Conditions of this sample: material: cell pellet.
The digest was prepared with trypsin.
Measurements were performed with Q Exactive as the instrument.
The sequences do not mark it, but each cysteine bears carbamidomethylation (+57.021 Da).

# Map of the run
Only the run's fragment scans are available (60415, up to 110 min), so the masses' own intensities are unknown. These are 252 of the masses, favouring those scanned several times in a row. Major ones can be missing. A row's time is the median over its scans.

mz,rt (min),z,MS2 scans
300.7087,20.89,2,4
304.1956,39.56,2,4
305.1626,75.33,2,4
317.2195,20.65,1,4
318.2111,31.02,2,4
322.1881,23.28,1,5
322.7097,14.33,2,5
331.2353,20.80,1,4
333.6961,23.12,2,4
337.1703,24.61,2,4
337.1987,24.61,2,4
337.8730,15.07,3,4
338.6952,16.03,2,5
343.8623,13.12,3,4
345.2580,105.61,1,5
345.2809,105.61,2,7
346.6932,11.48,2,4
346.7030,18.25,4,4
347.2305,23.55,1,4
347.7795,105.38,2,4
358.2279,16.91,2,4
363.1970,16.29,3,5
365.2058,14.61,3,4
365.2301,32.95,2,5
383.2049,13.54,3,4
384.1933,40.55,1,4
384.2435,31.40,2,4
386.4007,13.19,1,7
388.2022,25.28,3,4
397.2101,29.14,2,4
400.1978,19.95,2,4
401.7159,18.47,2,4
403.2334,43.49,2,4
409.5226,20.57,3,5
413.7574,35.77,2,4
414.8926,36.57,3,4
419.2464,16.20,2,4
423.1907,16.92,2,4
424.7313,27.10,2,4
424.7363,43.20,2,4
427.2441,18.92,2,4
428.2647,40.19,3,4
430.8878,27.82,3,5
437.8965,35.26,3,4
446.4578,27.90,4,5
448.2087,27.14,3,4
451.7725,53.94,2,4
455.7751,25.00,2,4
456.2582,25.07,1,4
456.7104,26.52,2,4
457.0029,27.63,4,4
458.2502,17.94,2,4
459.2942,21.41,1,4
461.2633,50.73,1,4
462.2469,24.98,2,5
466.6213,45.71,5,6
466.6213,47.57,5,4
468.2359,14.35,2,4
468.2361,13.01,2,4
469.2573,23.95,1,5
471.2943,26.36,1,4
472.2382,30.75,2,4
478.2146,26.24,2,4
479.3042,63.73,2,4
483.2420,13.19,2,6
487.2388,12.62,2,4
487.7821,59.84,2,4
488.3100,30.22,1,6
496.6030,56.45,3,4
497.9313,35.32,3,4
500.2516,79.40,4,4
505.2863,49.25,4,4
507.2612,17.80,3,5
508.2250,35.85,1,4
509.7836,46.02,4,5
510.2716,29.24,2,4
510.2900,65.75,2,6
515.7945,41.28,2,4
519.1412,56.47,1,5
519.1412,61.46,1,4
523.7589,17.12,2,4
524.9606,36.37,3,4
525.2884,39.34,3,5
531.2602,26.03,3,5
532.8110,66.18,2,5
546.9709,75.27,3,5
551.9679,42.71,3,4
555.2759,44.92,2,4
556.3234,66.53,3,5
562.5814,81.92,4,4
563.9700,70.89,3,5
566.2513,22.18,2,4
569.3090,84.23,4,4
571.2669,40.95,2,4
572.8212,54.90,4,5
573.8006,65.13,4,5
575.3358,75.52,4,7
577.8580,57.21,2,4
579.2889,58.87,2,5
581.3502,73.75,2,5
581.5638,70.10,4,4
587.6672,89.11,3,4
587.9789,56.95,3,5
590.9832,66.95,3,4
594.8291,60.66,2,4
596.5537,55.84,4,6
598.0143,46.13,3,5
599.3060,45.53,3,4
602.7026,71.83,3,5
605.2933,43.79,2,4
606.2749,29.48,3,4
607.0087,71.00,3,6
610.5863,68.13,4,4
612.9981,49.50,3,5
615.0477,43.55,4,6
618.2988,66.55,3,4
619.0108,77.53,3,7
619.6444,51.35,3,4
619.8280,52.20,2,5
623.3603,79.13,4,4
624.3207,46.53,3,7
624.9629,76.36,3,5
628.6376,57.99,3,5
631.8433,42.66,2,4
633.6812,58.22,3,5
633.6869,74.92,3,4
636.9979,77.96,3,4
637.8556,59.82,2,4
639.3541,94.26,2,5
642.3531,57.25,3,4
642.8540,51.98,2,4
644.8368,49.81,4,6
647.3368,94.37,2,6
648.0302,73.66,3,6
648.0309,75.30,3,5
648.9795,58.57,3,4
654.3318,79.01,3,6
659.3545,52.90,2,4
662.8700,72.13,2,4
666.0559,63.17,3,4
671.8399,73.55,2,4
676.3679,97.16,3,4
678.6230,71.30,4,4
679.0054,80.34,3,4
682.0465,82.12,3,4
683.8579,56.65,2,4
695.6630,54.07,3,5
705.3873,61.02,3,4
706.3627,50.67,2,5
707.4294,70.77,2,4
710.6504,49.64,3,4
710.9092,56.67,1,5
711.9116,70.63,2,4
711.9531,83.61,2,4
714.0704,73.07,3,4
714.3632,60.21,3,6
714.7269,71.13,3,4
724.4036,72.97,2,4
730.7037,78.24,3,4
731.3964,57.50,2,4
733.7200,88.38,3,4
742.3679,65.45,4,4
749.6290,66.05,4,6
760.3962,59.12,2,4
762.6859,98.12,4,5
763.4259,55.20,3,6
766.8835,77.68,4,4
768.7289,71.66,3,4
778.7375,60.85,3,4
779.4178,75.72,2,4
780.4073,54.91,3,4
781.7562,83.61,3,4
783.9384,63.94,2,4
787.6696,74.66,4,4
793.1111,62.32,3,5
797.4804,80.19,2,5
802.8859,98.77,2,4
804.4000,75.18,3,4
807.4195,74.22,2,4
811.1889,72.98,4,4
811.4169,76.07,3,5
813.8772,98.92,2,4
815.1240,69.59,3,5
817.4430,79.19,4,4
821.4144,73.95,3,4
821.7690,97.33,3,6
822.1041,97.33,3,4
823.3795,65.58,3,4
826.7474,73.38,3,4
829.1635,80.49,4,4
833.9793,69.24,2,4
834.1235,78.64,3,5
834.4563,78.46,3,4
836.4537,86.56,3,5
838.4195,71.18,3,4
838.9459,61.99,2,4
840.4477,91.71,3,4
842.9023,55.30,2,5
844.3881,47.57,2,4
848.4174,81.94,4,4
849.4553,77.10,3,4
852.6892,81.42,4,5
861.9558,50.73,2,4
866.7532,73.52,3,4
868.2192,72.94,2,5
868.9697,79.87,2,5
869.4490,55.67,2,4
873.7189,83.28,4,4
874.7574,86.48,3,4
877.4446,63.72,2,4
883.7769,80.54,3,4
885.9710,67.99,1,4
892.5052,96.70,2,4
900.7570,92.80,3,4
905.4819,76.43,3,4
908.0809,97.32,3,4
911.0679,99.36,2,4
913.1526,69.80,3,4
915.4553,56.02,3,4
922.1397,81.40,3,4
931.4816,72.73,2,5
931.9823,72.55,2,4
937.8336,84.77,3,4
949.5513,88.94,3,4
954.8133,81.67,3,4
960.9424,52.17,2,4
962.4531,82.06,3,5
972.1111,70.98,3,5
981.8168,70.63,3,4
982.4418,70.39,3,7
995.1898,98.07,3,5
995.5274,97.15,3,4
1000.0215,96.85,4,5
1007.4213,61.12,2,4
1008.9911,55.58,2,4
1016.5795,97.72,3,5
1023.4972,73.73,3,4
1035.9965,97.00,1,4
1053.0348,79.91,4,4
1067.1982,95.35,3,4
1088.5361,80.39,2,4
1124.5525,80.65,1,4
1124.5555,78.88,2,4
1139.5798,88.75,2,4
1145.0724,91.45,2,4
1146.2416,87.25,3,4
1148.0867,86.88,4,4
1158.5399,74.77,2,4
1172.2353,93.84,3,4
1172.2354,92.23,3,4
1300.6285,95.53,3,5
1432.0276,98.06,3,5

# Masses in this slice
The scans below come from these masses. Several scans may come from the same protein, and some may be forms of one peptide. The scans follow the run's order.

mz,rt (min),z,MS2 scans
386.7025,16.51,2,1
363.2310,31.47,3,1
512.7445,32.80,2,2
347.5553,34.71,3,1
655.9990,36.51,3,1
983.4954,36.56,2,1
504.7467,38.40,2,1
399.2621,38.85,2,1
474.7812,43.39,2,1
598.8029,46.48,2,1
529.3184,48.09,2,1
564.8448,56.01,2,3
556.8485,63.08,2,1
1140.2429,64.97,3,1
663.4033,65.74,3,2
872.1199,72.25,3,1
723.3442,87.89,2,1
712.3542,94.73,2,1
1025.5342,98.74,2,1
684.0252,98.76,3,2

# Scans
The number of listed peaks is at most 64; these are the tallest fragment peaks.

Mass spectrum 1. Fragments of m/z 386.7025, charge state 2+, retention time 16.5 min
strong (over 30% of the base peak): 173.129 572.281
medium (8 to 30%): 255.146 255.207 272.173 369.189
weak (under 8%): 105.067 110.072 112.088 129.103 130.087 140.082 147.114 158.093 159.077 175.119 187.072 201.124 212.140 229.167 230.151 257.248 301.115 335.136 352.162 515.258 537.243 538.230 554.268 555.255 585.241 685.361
First choice: SIGENPR
P(correct): 0.99
Peak labels:
112.088 R-NH3 immonium
158.093 y1-NH3
159.077 int GE-CO
173.129 a2
175.119 y1
187.072 int GE
201.124 b2
230.151 a3
255.146 y2-NH3
272.173 y2
301.115 int GEN
369.189 y3-NH3
515.258 y4
554.268 y5-H2O
555.255 y5-NH3
572.281 y5
685.361 y6

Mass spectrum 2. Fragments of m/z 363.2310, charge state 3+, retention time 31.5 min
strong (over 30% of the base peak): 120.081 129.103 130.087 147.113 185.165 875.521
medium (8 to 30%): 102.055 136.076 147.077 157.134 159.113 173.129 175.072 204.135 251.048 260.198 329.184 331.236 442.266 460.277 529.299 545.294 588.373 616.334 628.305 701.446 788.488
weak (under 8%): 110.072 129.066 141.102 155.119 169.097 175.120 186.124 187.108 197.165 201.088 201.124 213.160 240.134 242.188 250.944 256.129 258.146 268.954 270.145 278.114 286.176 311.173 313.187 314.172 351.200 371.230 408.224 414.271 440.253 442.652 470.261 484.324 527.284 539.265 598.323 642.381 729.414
First choice: LVSSLKEAIK
P(correct): 0.99
Peak labels:
102.055 E immonium
129.103 y1-H2O
130.087 y1-NH3
147.077 int SS-CO
147.113 y1
159.113 int VS-CO
169.097 int VS-H2O
173.129 int SL-CO
175.072 int SS
185.165 a2
187.108 int VS
201.088 int EA
201.124 int SL
213.160 b2
240.134 int KE-H2O
242.188 y2-H2O
258.146 int KE
260.198 y2
286.176 y5-NH3 2+
311.173 int KEA-H2O
314.172 int EAI
329.184 int KEA
331.236 y3
371.230 int LKE
442.266 y4-H2O
460.277 y4
588.373 y5
788.488 y7
875.521 y8

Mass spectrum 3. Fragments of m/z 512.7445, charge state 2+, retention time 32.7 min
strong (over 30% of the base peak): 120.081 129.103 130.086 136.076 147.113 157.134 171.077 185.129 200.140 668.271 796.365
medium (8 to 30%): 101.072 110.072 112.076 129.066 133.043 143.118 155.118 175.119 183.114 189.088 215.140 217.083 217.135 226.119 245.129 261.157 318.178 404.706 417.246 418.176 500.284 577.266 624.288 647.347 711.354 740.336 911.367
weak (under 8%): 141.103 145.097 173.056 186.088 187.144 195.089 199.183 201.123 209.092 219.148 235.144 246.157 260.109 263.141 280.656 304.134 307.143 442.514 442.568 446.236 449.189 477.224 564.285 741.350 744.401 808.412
First choice: TDPFM[+15.9949]GVNK
P(correct): 0.99
Peak labels:
120.081 F immonium
129.103 y1-H2O
130.086 y1-NH3
147.113 y1
189.088 a2
217.083 b2
261.157 y2
304.134 int M[+15.9949]GV
404.706 y7 2+
417.246 y4
418.176 int M[+15.9949]GVN
449.189 int PFM[+15.9949]G
500.284 y5-CH4SO
564.285 y5
711.354 y6
744.401 y7-CH4SO
808.412 y7

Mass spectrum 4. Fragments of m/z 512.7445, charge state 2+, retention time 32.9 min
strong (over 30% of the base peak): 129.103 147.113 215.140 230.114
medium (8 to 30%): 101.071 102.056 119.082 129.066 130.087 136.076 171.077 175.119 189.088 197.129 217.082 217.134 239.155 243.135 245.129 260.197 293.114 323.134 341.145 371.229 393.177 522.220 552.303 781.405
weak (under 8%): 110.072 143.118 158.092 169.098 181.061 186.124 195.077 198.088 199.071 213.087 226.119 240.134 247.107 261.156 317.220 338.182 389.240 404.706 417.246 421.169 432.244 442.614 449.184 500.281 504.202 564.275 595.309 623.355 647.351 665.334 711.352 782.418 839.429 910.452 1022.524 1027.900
The same precursor as scan 3 and at about the same time. Recurring here: that scan's b2, y1, y2, y4, y6 and y7 2+.
First choice: TDPFM[+15.9949]GVNK
P(correct): 0.99
Peak labels:
129.103 y1-H2O
130.087 y1-NH3
147.113 y1
189.088 a2
199.071 b2-H2O
217.082 b2
261.156 y2
404.706 y7 2+
417.246 y4
500.281 y5-CH4SO
647.351 y6-CH4SO
711.352 y6

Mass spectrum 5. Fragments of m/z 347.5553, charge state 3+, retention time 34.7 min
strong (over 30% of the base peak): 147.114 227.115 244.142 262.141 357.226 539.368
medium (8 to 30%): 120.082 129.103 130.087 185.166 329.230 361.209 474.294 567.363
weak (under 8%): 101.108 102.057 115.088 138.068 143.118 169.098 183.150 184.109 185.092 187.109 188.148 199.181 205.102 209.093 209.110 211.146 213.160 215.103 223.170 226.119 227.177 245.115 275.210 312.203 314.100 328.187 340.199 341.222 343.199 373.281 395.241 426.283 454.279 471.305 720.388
First choice: SRIPIIVDK
P(correct): 0.99
Peak labels:
101.108 K immonium
129.103 y1-H2O
130.087 y1-NH3
147.114 y1
183.150 int IP-CO
185.166 int IV-CO
187.109 int VD-CO
199.181 int II-CO
211.146 int IP
213.160 int IV
215.103 int VD
227.115 b2-NH3
227.177 int II
244.142 b2
245.115 y2-NH3
262.141 y2
328.187 int IVD
329.230 a3
340.199 b3-NH3
343.199 y3-H2O
357.226 b3
361.209 y3
426.283 a4
454.279 b4
474.294 y4
539.368 a5
567.363 b5

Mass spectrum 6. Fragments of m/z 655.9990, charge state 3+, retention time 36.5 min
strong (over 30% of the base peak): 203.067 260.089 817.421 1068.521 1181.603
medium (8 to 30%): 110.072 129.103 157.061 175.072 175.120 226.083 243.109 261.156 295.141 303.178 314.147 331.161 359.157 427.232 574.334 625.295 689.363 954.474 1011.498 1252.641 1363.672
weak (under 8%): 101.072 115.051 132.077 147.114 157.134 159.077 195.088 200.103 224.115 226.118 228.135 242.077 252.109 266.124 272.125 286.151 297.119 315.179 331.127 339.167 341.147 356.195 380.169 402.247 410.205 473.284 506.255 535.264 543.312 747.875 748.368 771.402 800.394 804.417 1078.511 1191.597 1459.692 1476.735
First choice: SDGVINQAIGGHQDTAVGAR
P(correct): 0.99
Peak labels:
101.072 Q immonium
110.072 H immonium
115.051 int GG
175.072 a2
175.120 y1
195.088 int GH
200.103 int QA
203.067 b2
228.135 int IN
242.077 b3-H2O
243.109 int NQ
252.109 int GGH
260.089 b3
266.124 int HQ
272.125 int DGV
286.151 y3-NH3
303.178 y3
314.147 int NQA
331.161 a4
341.147 b4-H2O
356.195 int INQ
359.157 b4
380.169 int GGHQ
402.247 y4
427.232 int INQA
473.284 y5
506.255 y10 2+
574.334 y6
689.363 y7
747.875 y15 2+
800.394 y8-NH3
804.417 y16 2+
817.421 y8
954.474 y9
1011.498 y10
1068.521 y11
1181.603 y12
1252.641 y13
1363.672 y14-NH3
1476.735 y15-H2O

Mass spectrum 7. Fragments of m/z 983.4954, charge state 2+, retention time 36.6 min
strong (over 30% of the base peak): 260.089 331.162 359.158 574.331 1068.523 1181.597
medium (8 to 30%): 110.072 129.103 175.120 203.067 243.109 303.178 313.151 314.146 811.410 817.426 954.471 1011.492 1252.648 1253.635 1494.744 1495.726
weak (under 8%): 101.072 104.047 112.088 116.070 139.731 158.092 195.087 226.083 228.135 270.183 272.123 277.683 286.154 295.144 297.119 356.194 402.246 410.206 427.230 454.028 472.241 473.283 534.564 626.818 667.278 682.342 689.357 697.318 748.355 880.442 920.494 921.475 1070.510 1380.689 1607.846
The same neutral mass as scan 6, in a different charge state and at about the same time. Recurring here: scan 6's y6, y7, y8, y9, y10, y11, y12 and y13.
First choice: SDGVINQAIGGHQDTAVGAR
P(correct): 0.99
Peak labels:
101.072 Q immonium
110.072 H immonium
112.088 R-NH3 immonium
158.092 y1-NH3
175.120 y1
195.087 int GH
203.067 b2
228.135 int IN
243.109 int NQ
260.089 b3
270.183 int GVI
272.123 int DGV
286.154 y3-NH3
303.178 y3
314.146 int NQA
331.162 a4
356.194 int INQ
359.158 b4
402.246 y4
427.230 int INQA
472.241 b5
473.283 y5
574.331 y6
626.818 y13 2+
682.342 y14-NH3 2+
689.357 y7
697.318 b7-NH3
817.426 y8
880.442 b9-H2O
954.471 y9
1011.492 y10
1068.523 y11
1181.597 y12
1252.648 y13
1380.689 y14
1494.744 y15
1607.846 y16

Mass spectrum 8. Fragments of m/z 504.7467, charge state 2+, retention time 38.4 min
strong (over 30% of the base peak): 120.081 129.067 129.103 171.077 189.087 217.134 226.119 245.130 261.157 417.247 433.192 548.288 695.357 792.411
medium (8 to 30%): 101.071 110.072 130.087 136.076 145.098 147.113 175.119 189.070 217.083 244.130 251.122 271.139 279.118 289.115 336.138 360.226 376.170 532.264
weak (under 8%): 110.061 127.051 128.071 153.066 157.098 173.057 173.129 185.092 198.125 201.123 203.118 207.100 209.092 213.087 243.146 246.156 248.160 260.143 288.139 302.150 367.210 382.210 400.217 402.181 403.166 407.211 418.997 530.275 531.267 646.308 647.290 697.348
Against scan 3, this peptide measures about 16.00 Da lighter. Shared peaks include that scan's b2, y1, y2 and y4. Moved by the same mass: that scan's y5 to 548.288, y6 to 695.357, y7 to 792.411.
First choice: TDPFMGVNK
P(correct): 0.99
Peak labels:
120.081 F immonium
129.103 y1-H2O
130.087 y1-NH3
147.113 y1
157.098 int GV
185.092 int DP-CO
189.070 int MG
189.087 a2
213.087 int DP
217.083 b2
217.134 int PF-CO
243.146 y2-H2O
244.130 y2-NH3
245.130 int PF
251.122 int FM-CO
261.157 y2
271.139 int GVN
279.118 int FM
288.139 int MGV
336.138 int FMG
360.226 y3
376.170 int PFM
400.217 y4-NH3
402.181 int MGVN
417.247 y4
433.192 int PFMG
531.267 y5-NH3
532.264 int PFMGV
548.288 y5
646.308 int PFMGVN
695.357 y6
792.411 y7

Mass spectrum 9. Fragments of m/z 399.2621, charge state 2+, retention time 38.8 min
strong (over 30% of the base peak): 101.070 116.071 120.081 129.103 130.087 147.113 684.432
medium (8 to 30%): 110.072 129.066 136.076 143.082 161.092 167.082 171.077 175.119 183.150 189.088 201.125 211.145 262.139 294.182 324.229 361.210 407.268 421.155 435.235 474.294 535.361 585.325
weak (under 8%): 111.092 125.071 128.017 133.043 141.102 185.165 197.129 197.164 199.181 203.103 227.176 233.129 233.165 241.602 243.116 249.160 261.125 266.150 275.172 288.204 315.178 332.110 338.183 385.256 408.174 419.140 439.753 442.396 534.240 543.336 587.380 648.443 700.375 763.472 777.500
Relative to scan 5, this peptide measures about 243.13 Da lighter. Shared peaks include that scan's y1, y2, y3 and y4. Moved by the same mass: scan 5's b4 to 211.145 (b2 here), b5 to 324.229 (b3 here).
First choice: IPIIVDK
P(correct): 0.99
Peak labels:
129.103 y1-H2O
130.087 y1-NH3
147.113 y1
183.150 a2
211.145 b2
262.139 y2
324.229 b3
361.210 y3
474.294 y4
587.380 y5
684.432 y6
Looks chimeric with: GASTDDIKLFK/3 at m/z 398.89, with b2 129.066, y2 294.182, y3 407.268, y4 535.361, y5 648.443, y6 763.472

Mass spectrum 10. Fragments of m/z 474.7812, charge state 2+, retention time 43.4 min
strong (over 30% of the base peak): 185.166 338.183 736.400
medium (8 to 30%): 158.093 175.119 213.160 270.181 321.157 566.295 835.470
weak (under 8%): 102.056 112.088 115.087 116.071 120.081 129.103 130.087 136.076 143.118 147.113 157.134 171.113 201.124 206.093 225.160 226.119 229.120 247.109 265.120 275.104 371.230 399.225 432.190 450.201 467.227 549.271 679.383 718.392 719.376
First choice: IVGLVEYR
P(correct): 0.99
Peak labels:
102.056 E immonium
112.088 R-NH3 immonium
136.076 Y immonium
143.118 int GL-CO
158.093 y1-NH3
171.113 int GL
175.119 y1
185.166 a2
201.124 int VE-CO
213.160 b2
229.120 int VE
270.181 b3
321.157 y2-NH3
338.183 y2
399.225 int GLVE
450.201 y3-NH3
467.227 y3
549.271 y4-NH3
566.295 y4
679.383 y5
718.392 y6-H2O
719.376 y6-NH3
736.400 y6
835.470 y7

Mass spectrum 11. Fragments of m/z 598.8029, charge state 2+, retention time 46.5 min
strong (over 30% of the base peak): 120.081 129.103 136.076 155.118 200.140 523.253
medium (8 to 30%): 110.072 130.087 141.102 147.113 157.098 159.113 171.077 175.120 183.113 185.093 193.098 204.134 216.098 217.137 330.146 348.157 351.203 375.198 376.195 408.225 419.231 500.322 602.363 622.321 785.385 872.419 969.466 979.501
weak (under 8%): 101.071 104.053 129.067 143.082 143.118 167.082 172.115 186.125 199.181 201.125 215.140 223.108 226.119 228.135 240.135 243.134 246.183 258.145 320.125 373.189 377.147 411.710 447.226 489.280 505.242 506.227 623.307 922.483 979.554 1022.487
First choice: NIPSYVDGFGK
P(correct): 0.99
Peak labels:
120.081 F immonium
129.103 y1-H2O
130.087 y1-NH3
136.076 Y immonium
147.113 y1
157.098 int PS-CO
167.082 int PS-H2O
185.093 int PS
186.125 y2-H2O
200.140 a2
204.134 y2
228.135 b2
320.125 int DGF
330.146 int PSY-H2O
348.157 int PSY
351.203 y3
377.147 int DGFG
408.225 y4
447.226 int PSYV
505.242 y5-H2O
506.227 y5-NH3
523.253 y5
622.321 y6
785.385 y7
872.419 y8
969.466 y9

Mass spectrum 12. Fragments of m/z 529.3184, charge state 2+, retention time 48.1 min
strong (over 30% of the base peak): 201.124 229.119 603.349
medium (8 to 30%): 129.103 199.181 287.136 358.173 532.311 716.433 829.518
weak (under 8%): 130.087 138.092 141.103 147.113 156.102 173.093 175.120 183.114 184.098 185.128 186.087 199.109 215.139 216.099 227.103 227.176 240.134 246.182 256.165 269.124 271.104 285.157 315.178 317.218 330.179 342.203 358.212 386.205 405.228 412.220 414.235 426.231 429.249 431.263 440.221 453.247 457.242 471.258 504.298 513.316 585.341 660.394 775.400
First choice: DLLIATNAVK
P(correct): 0.99
Peak labels:
129.103 y1-H2O
130.087 y1-NH3
147.113 y1
173.093 int AT
185.128 int IA
186.087 int NA
199.181 int LL-CO
201.124 a2
216.099 int TN
227.176 int LL
229.119 b2
246.182 y2
269.124 int ATN-H2O
285.157 int NAV
287.136 int ATN
317.218 y3
342.203 b3
358.173 int ATNA
386.205 int TNAV
414.235 y4-NH3
431.263 y4
532.311 y5
585.341 y6-H2O
603.349 y6
716.433 y7
829.518 y8

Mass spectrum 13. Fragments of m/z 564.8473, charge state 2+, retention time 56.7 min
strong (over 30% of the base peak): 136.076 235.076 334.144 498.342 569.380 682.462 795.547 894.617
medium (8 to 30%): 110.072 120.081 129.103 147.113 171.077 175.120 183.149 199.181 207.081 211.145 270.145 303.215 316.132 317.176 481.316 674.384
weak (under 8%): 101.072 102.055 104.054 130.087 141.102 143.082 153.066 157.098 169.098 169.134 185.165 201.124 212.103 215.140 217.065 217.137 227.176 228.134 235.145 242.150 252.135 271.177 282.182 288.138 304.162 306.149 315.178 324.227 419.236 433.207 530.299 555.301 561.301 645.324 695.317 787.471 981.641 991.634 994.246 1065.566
First choice: M[+15.9949]SVILAPLIR
P(correct): 0.99
Peak labels:
104.054 M immonium
141.102 int AP-CO
169.098 int AP
171.077 b2-CH4SO
175.120 y1
183.149 int PL-CO
199.181 int IL-CO
207.081 a2
211.145 int PL
217.065 b2-H2O
227.176 int IL
235.076 b2
270.145 b3-CH4SO
271.177 y2-NH3
282.182 int LAP
306.149 a3
316.132 b3-H2O
324.227 int PLI
334.144 b3
481.316 y4-NH3
498.342 y4
569.380 y5
682.462 y6
795.547 y7
894.617 y8
981.641 y9

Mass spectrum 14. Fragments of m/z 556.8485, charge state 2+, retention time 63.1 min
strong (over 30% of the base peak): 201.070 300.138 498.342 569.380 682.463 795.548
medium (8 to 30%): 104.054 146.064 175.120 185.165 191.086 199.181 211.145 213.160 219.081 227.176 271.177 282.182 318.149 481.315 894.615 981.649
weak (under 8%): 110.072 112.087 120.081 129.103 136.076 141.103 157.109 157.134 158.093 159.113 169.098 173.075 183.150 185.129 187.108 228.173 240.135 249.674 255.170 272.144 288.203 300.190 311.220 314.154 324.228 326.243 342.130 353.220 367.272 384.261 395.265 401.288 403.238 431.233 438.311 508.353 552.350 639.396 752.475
Against scan 13, the neutral mass is about 16.00 Da lighter. Shared peaks include that scan's y1, y4, y5, y6, y7, y8 and y9. Shifted by that mass: scan 13's b2 to 219.081, b3 to 318.149.
First choice: MSVILAPLIR
P(correct): 0.99
Peak labels:
104.054 M immonium
112.087 R-NH3 immonium
141.103 int AP-CO
157.109 y1-H2O
157.134 int LA-CO
158.093 y1-NH3
159.113 int SV-CO
169.098 int AP
175.120 y1
183.150 int PL-CO
185.129 int LA
185.165 int VI-CO
187.108 int SV
191.086 a2
199.181 int IL-CO
201.070 b2-H2O
211.145 int PL
213.160 int VI
219.081 b2
227.176 int IL
271.177 y2-NH3
282.182 int LAP
288.203 y2
300.138 b3-H2O
300.190 int SVI
318.149 b3
324.228 int PLI
326.243 int VIL
384.261 y3-NH3
395.265 int ILAP
401.288 y3
403.238 a4
431.233 b4
481.315 y4-NH3
498.342 y4
552.350 y5-NH3
569.380 y5
682.463 y6
795.548 y7
894.615 y8
981.649 y9

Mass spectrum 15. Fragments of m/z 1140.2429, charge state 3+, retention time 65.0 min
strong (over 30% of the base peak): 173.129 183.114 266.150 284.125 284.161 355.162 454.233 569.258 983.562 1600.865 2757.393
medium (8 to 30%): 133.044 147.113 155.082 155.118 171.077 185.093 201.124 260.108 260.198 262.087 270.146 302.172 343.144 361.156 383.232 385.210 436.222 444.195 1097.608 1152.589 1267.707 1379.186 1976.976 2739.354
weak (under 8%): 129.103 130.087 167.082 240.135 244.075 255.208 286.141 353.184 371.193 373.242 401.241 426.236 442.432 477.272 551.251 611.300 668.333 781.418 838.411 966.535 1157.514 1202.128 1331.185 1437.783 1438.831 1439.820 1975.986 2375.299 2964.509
First choice: VTTVCTPGEAVDVICTDYGIAVNPNRQDIIK
P(correct): 0.90
Peak labels:
129.103 y1-H2O
130.087 y1-NH3
133.044 C(cam) immonium
147.113 y1
155.082 int PG
173.129 a2
183.114 b2-H2O
201.124 b2
244.075 int CT-H2O
260.108 int VC
260.198 y2
262.087 int CT
284.125 int PGE
284.161 b3-H2O
286.141 int AVD
302.172 b3
343.144 int TVC-H2O
355.162 int PGEA
361.156 int TVC
373.242 a4
383.232 b4-H2O
385.210 int AVDV
401.241 b4
454.233 int PGEAV
569.258 int PGEAVD
966.535 y8-NH3
983.562 y8
1097.608 y9
1152.589 y20 2+
1202.128 y21 2+
1267.707 y11
1379.186 y25 2+
1600.865 y14
1976.976 y17
2739.354 y25-H2O
2757.393 y25

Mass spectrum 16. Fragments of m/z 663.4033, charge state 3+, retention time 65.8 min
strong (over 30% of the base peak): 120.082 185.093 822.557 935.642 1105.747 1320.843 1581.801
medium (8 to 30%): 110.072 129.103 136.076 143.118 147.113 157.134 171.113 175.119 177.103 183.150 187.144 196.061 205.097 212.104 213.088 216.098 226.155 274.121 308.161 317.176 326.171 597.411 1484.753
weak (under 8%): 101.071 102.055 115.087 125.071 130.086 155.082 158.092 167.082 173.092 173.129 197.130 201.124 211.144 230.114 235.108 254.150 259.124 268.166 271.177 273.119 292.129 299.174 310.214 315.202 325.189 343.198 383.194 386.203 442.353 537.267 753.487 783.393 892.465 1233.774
First choice: DPLGTAISQGILPKPVIIR
P(correct): 0.99
Peak labels:
101.071 Q immonium
143.118 int LG-CO
155.082 int TA-H2O
158.092 y1-NH3
171.113 int LG
173.092 int TA
173.129 int IS-CO
175.119 y1
183.150 int PL-CO
185.093 a2
197.130 int PV
201.124 int IS
211.144 int PL
212.104 int GTA-H2O
213.088 b2
216.098 int SQ
226.155 int PK
230.114 int GTA
268.166 int PLG
271.177 y2-NH3
273.119 int SQG
299.174 int QGI
308.161 b3-H2O
310.214 int PVI
326.171 b3
343.198 int LGTA
383.194 b4
386.203 int ISQG
537.267 b6-H2O
597.411 y5
822.557 y7
935.642 y8
1105.747 y10
1320.843 y12

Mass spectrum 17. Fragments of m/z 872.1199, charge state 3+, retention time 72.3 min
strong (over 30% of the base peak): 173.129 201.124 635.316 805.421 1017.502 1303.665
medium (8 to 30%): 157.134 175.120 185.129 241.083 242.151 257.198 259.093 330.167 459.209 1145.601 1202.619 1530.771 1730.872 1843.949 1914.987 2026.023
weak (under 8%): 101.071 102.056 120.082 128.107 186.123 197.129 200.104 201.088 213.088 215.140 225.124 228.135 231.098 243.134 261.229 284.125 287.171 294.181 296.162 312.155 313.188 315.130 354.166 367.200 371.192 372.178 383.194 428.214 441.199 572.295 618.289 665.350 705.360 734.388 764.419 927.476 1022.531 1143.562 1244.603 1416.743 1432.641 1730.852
First choice: SIEELQALAENLTGKPDAVPFTDR
P(correct): 0.99
Peak labels:
101.071 Q immonium
102.056 E immonium
120.082 F immonium
157.134 int AL-CO
173.129 a2
175.120 y1
185.129 int AL
186.123 int GK
197.129 int VP
200.104 int QA
201.088 int AE
201.124 b2
213.088 int PD
215.140 int LT
225.124 int IE-H2O
228.135 int NL
231.098 int EE-CO
241.083 int EE-H2O
242.151 int LQ
243.134 int IE
259.093 int EE
284.125 int PDA
287.171 int TGK
312.155 b3-H2O
313.188 int LQA
315.130 int AEN
330.167 b3
354.166 int IEE-H2O
371.192 int ELQ
372.178 int IEE
383.194 int PDAV
428.214 int LAEN
441.199 b4-H2O
459.209 b4
572.295 b5
618.289 y5-NH3
635.316 y5
734.388 y6
805.421 y7
1017.502 y9
1145.601 y10
1202.619 y11
1303.665 y12
1416.743 y13
1730.872 y16
1843.949 y17
1914.987 y18
2026.023 y19-NH3

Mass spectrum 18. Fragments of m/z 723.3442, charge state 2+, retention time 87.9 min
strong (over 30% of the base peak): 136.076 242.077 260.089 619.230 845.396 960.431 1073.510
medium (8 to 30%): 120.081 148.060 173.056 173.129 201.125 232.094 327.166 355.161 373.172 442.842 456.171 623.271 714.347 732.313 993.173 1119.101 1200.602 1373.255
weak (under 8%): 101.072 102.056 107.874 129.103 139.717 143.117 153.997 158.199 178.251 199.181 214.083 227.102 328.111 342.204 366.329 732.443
First choice: DGSIIDIIYQSAE + a sodium ion in place of a proton (+21.982 Da) (site open)
P(correct): 0.90
Peak labels:
101.072 Q immonium
136.076 Y immonium
173.056 b2
173.129 int SI-CO
201.125 int SI
232.094 a3
242.077 b3-H2O
260.089 b3
328.111 y3
342.204 int IID
355.161 b4-H2O
373.172 b4
456.171 y4
619.230 y5
714.347 precursor-H2O 2+
732.313 y6
845.396 y7
960.431 y8
1073.510 y9

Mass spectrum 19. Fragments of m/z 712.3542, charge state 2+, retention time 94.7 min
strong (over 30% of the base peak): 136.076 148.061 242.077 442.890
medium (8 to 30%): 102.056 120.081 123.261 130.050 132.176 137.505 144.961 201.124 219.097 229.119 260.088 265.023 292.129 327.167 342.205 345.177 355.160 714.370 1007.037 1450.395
First choice: DGSIIDIIYQSAE
P(correct): 0.90
Peak labels:
102.056 E immonium
130.050 y1-H2O
136.076 Y immonium
148.061 y1
201.124 int SI
219.097 y2
229.119 int ID
242.077 b3-H2O
260.088 b3
292.129 int YQ
342.205 int IID
355.160 b4-H2O
714.370 b7

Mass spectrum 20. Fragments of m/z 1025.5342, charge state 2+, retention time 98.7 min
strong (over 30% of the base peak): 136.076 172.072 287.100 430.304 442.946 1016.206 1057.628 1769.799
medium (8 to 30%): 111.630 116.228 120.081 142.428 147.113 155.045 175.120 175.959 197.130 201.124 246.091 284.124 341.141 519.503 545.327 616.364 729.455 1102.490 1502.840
First choice: NGDYTVNMVLDVIADLGIK
P(correct): 0.90
Peak labels:
136.076 Y immonium
147.113 y1
155.045 b2-NH3
172.072 b2
201.124 int TV
246.091 int NM
287.100 b3
430.304 y4
545.327 y5
616.364 y6
729.455 y7

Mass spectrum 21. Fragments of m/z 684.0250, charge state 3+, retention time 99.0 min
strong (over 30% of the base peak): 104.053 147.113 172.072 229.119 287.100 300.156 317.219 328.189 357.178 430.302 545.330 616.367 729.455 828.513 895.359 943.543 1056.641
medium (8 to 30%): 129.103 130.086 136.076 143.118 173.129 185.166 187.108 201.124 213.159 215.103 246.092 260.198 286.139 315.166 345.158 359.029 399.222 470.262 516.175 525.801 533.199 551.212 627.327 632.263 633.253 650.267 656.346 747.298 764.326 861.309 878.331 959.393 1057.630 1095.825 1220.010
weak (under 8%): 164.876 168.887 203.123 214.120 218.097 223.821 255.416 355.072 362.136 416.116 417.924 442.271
The same neutral mass as scan 20, in a different charge state and at about the same time. The peaks in common include that scan's b2, b3, y1, y4, y5, y6 and y7.
First choice: NGDYTVNMVLDVIADLGIK
P(correct): 0.99
Peak labels:
104.053 M immonium
129.103 y1-H2O
130.086 y1-NH3
136.076 Y immonium
147.113 y1
172.072 b2
173.129 int TV-CO
185.166 int VL-CO
187.108 int DV-CO
201.124 int TV
213.159 int VL
214.120 int VN
215.103 int DV
218.097 int NM-CO
229.119 int LD
246.092 int NM
260.198 y2
286.139 int DLG
287.100 b3
300.156 int IAD
315.166 int TVN
317.219 y3
328.189 int VLD
345.158 int VNM
357.178 int ADLG
399.222 int DVIA
430.302 y4
533.199 b5-H2O
545.330 y5
551.212 b5
616.367 y6
632.263 b6-H2O
633.253 b6-NH3
650.267 b6
729.455 y7
747.298 b7-NH3
764.326 b7
828.513 y8
878.331 b8-NH3
895.359 b8
943.543 y9
1056.641 y10

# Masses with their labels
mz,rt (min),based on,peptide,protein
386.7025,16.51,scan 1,SIGENPR,citF
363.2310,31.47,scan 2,LVSSLKEAIK,citF
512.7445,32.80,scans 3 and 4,TDPFM[+15.9949]GVNK,citF
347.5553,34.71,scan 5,SRIPIIVDK,citF
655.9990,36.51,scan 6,SDGVINQAIGGHQDTAVGAR,citF
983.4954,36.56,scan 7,SDGVINQAIGGHQDTAVGAR,citF
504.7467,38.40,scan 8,TDPFMGVNK,citF
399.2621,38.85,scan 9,IPIIVDK,citF
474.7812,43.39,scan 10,IVGLVEYR,citF
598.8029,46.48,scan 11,NIPSYVDGFGK,citF
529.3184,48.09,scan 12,DLLIATNAVK,citF
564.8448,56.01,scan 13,M[+15.9949]SVILAPLIR,citF
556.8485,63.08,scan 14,MSVILAPLIR,citF
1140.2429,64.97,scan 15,VTTVCTPGEAVDVICTDYGIAVNPNRQDIIK,citF
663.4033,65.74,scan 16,DPLGTAISQGILPKPVIIR,citF
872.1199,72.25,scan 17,SIEELQALAENLTGKPDAVPFTDR,citF
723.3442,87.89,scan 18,"DGSIIDIIYQSAE, carrying a sodium ion in place of a proton (+21.982 Da) at an undetermined site",citF
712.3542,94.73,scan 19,DGSIIDIIYQSAE,citF
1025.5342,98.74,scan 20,NGDYTVNMVLDVIADLGIK,citF
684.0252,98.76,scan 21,NGDYTVNMVLDVIADLGIK,citF

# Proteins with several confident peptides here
- Scans 1, 2, 3, 4, 5, 6, 7, 8, 9, 10, 11, 12, 13, 14, 15, 16, 17, 18, 19, 20 and 21: 15 peptides of Citrate lyase alpha chain (citF, A0AAE6IU37, Treponema phagedenis). These scans cover residues 11-30, 52-61, 79-97, 132-150, 257-266, 342-348, 392-461 and 472-516 of its 516 residues.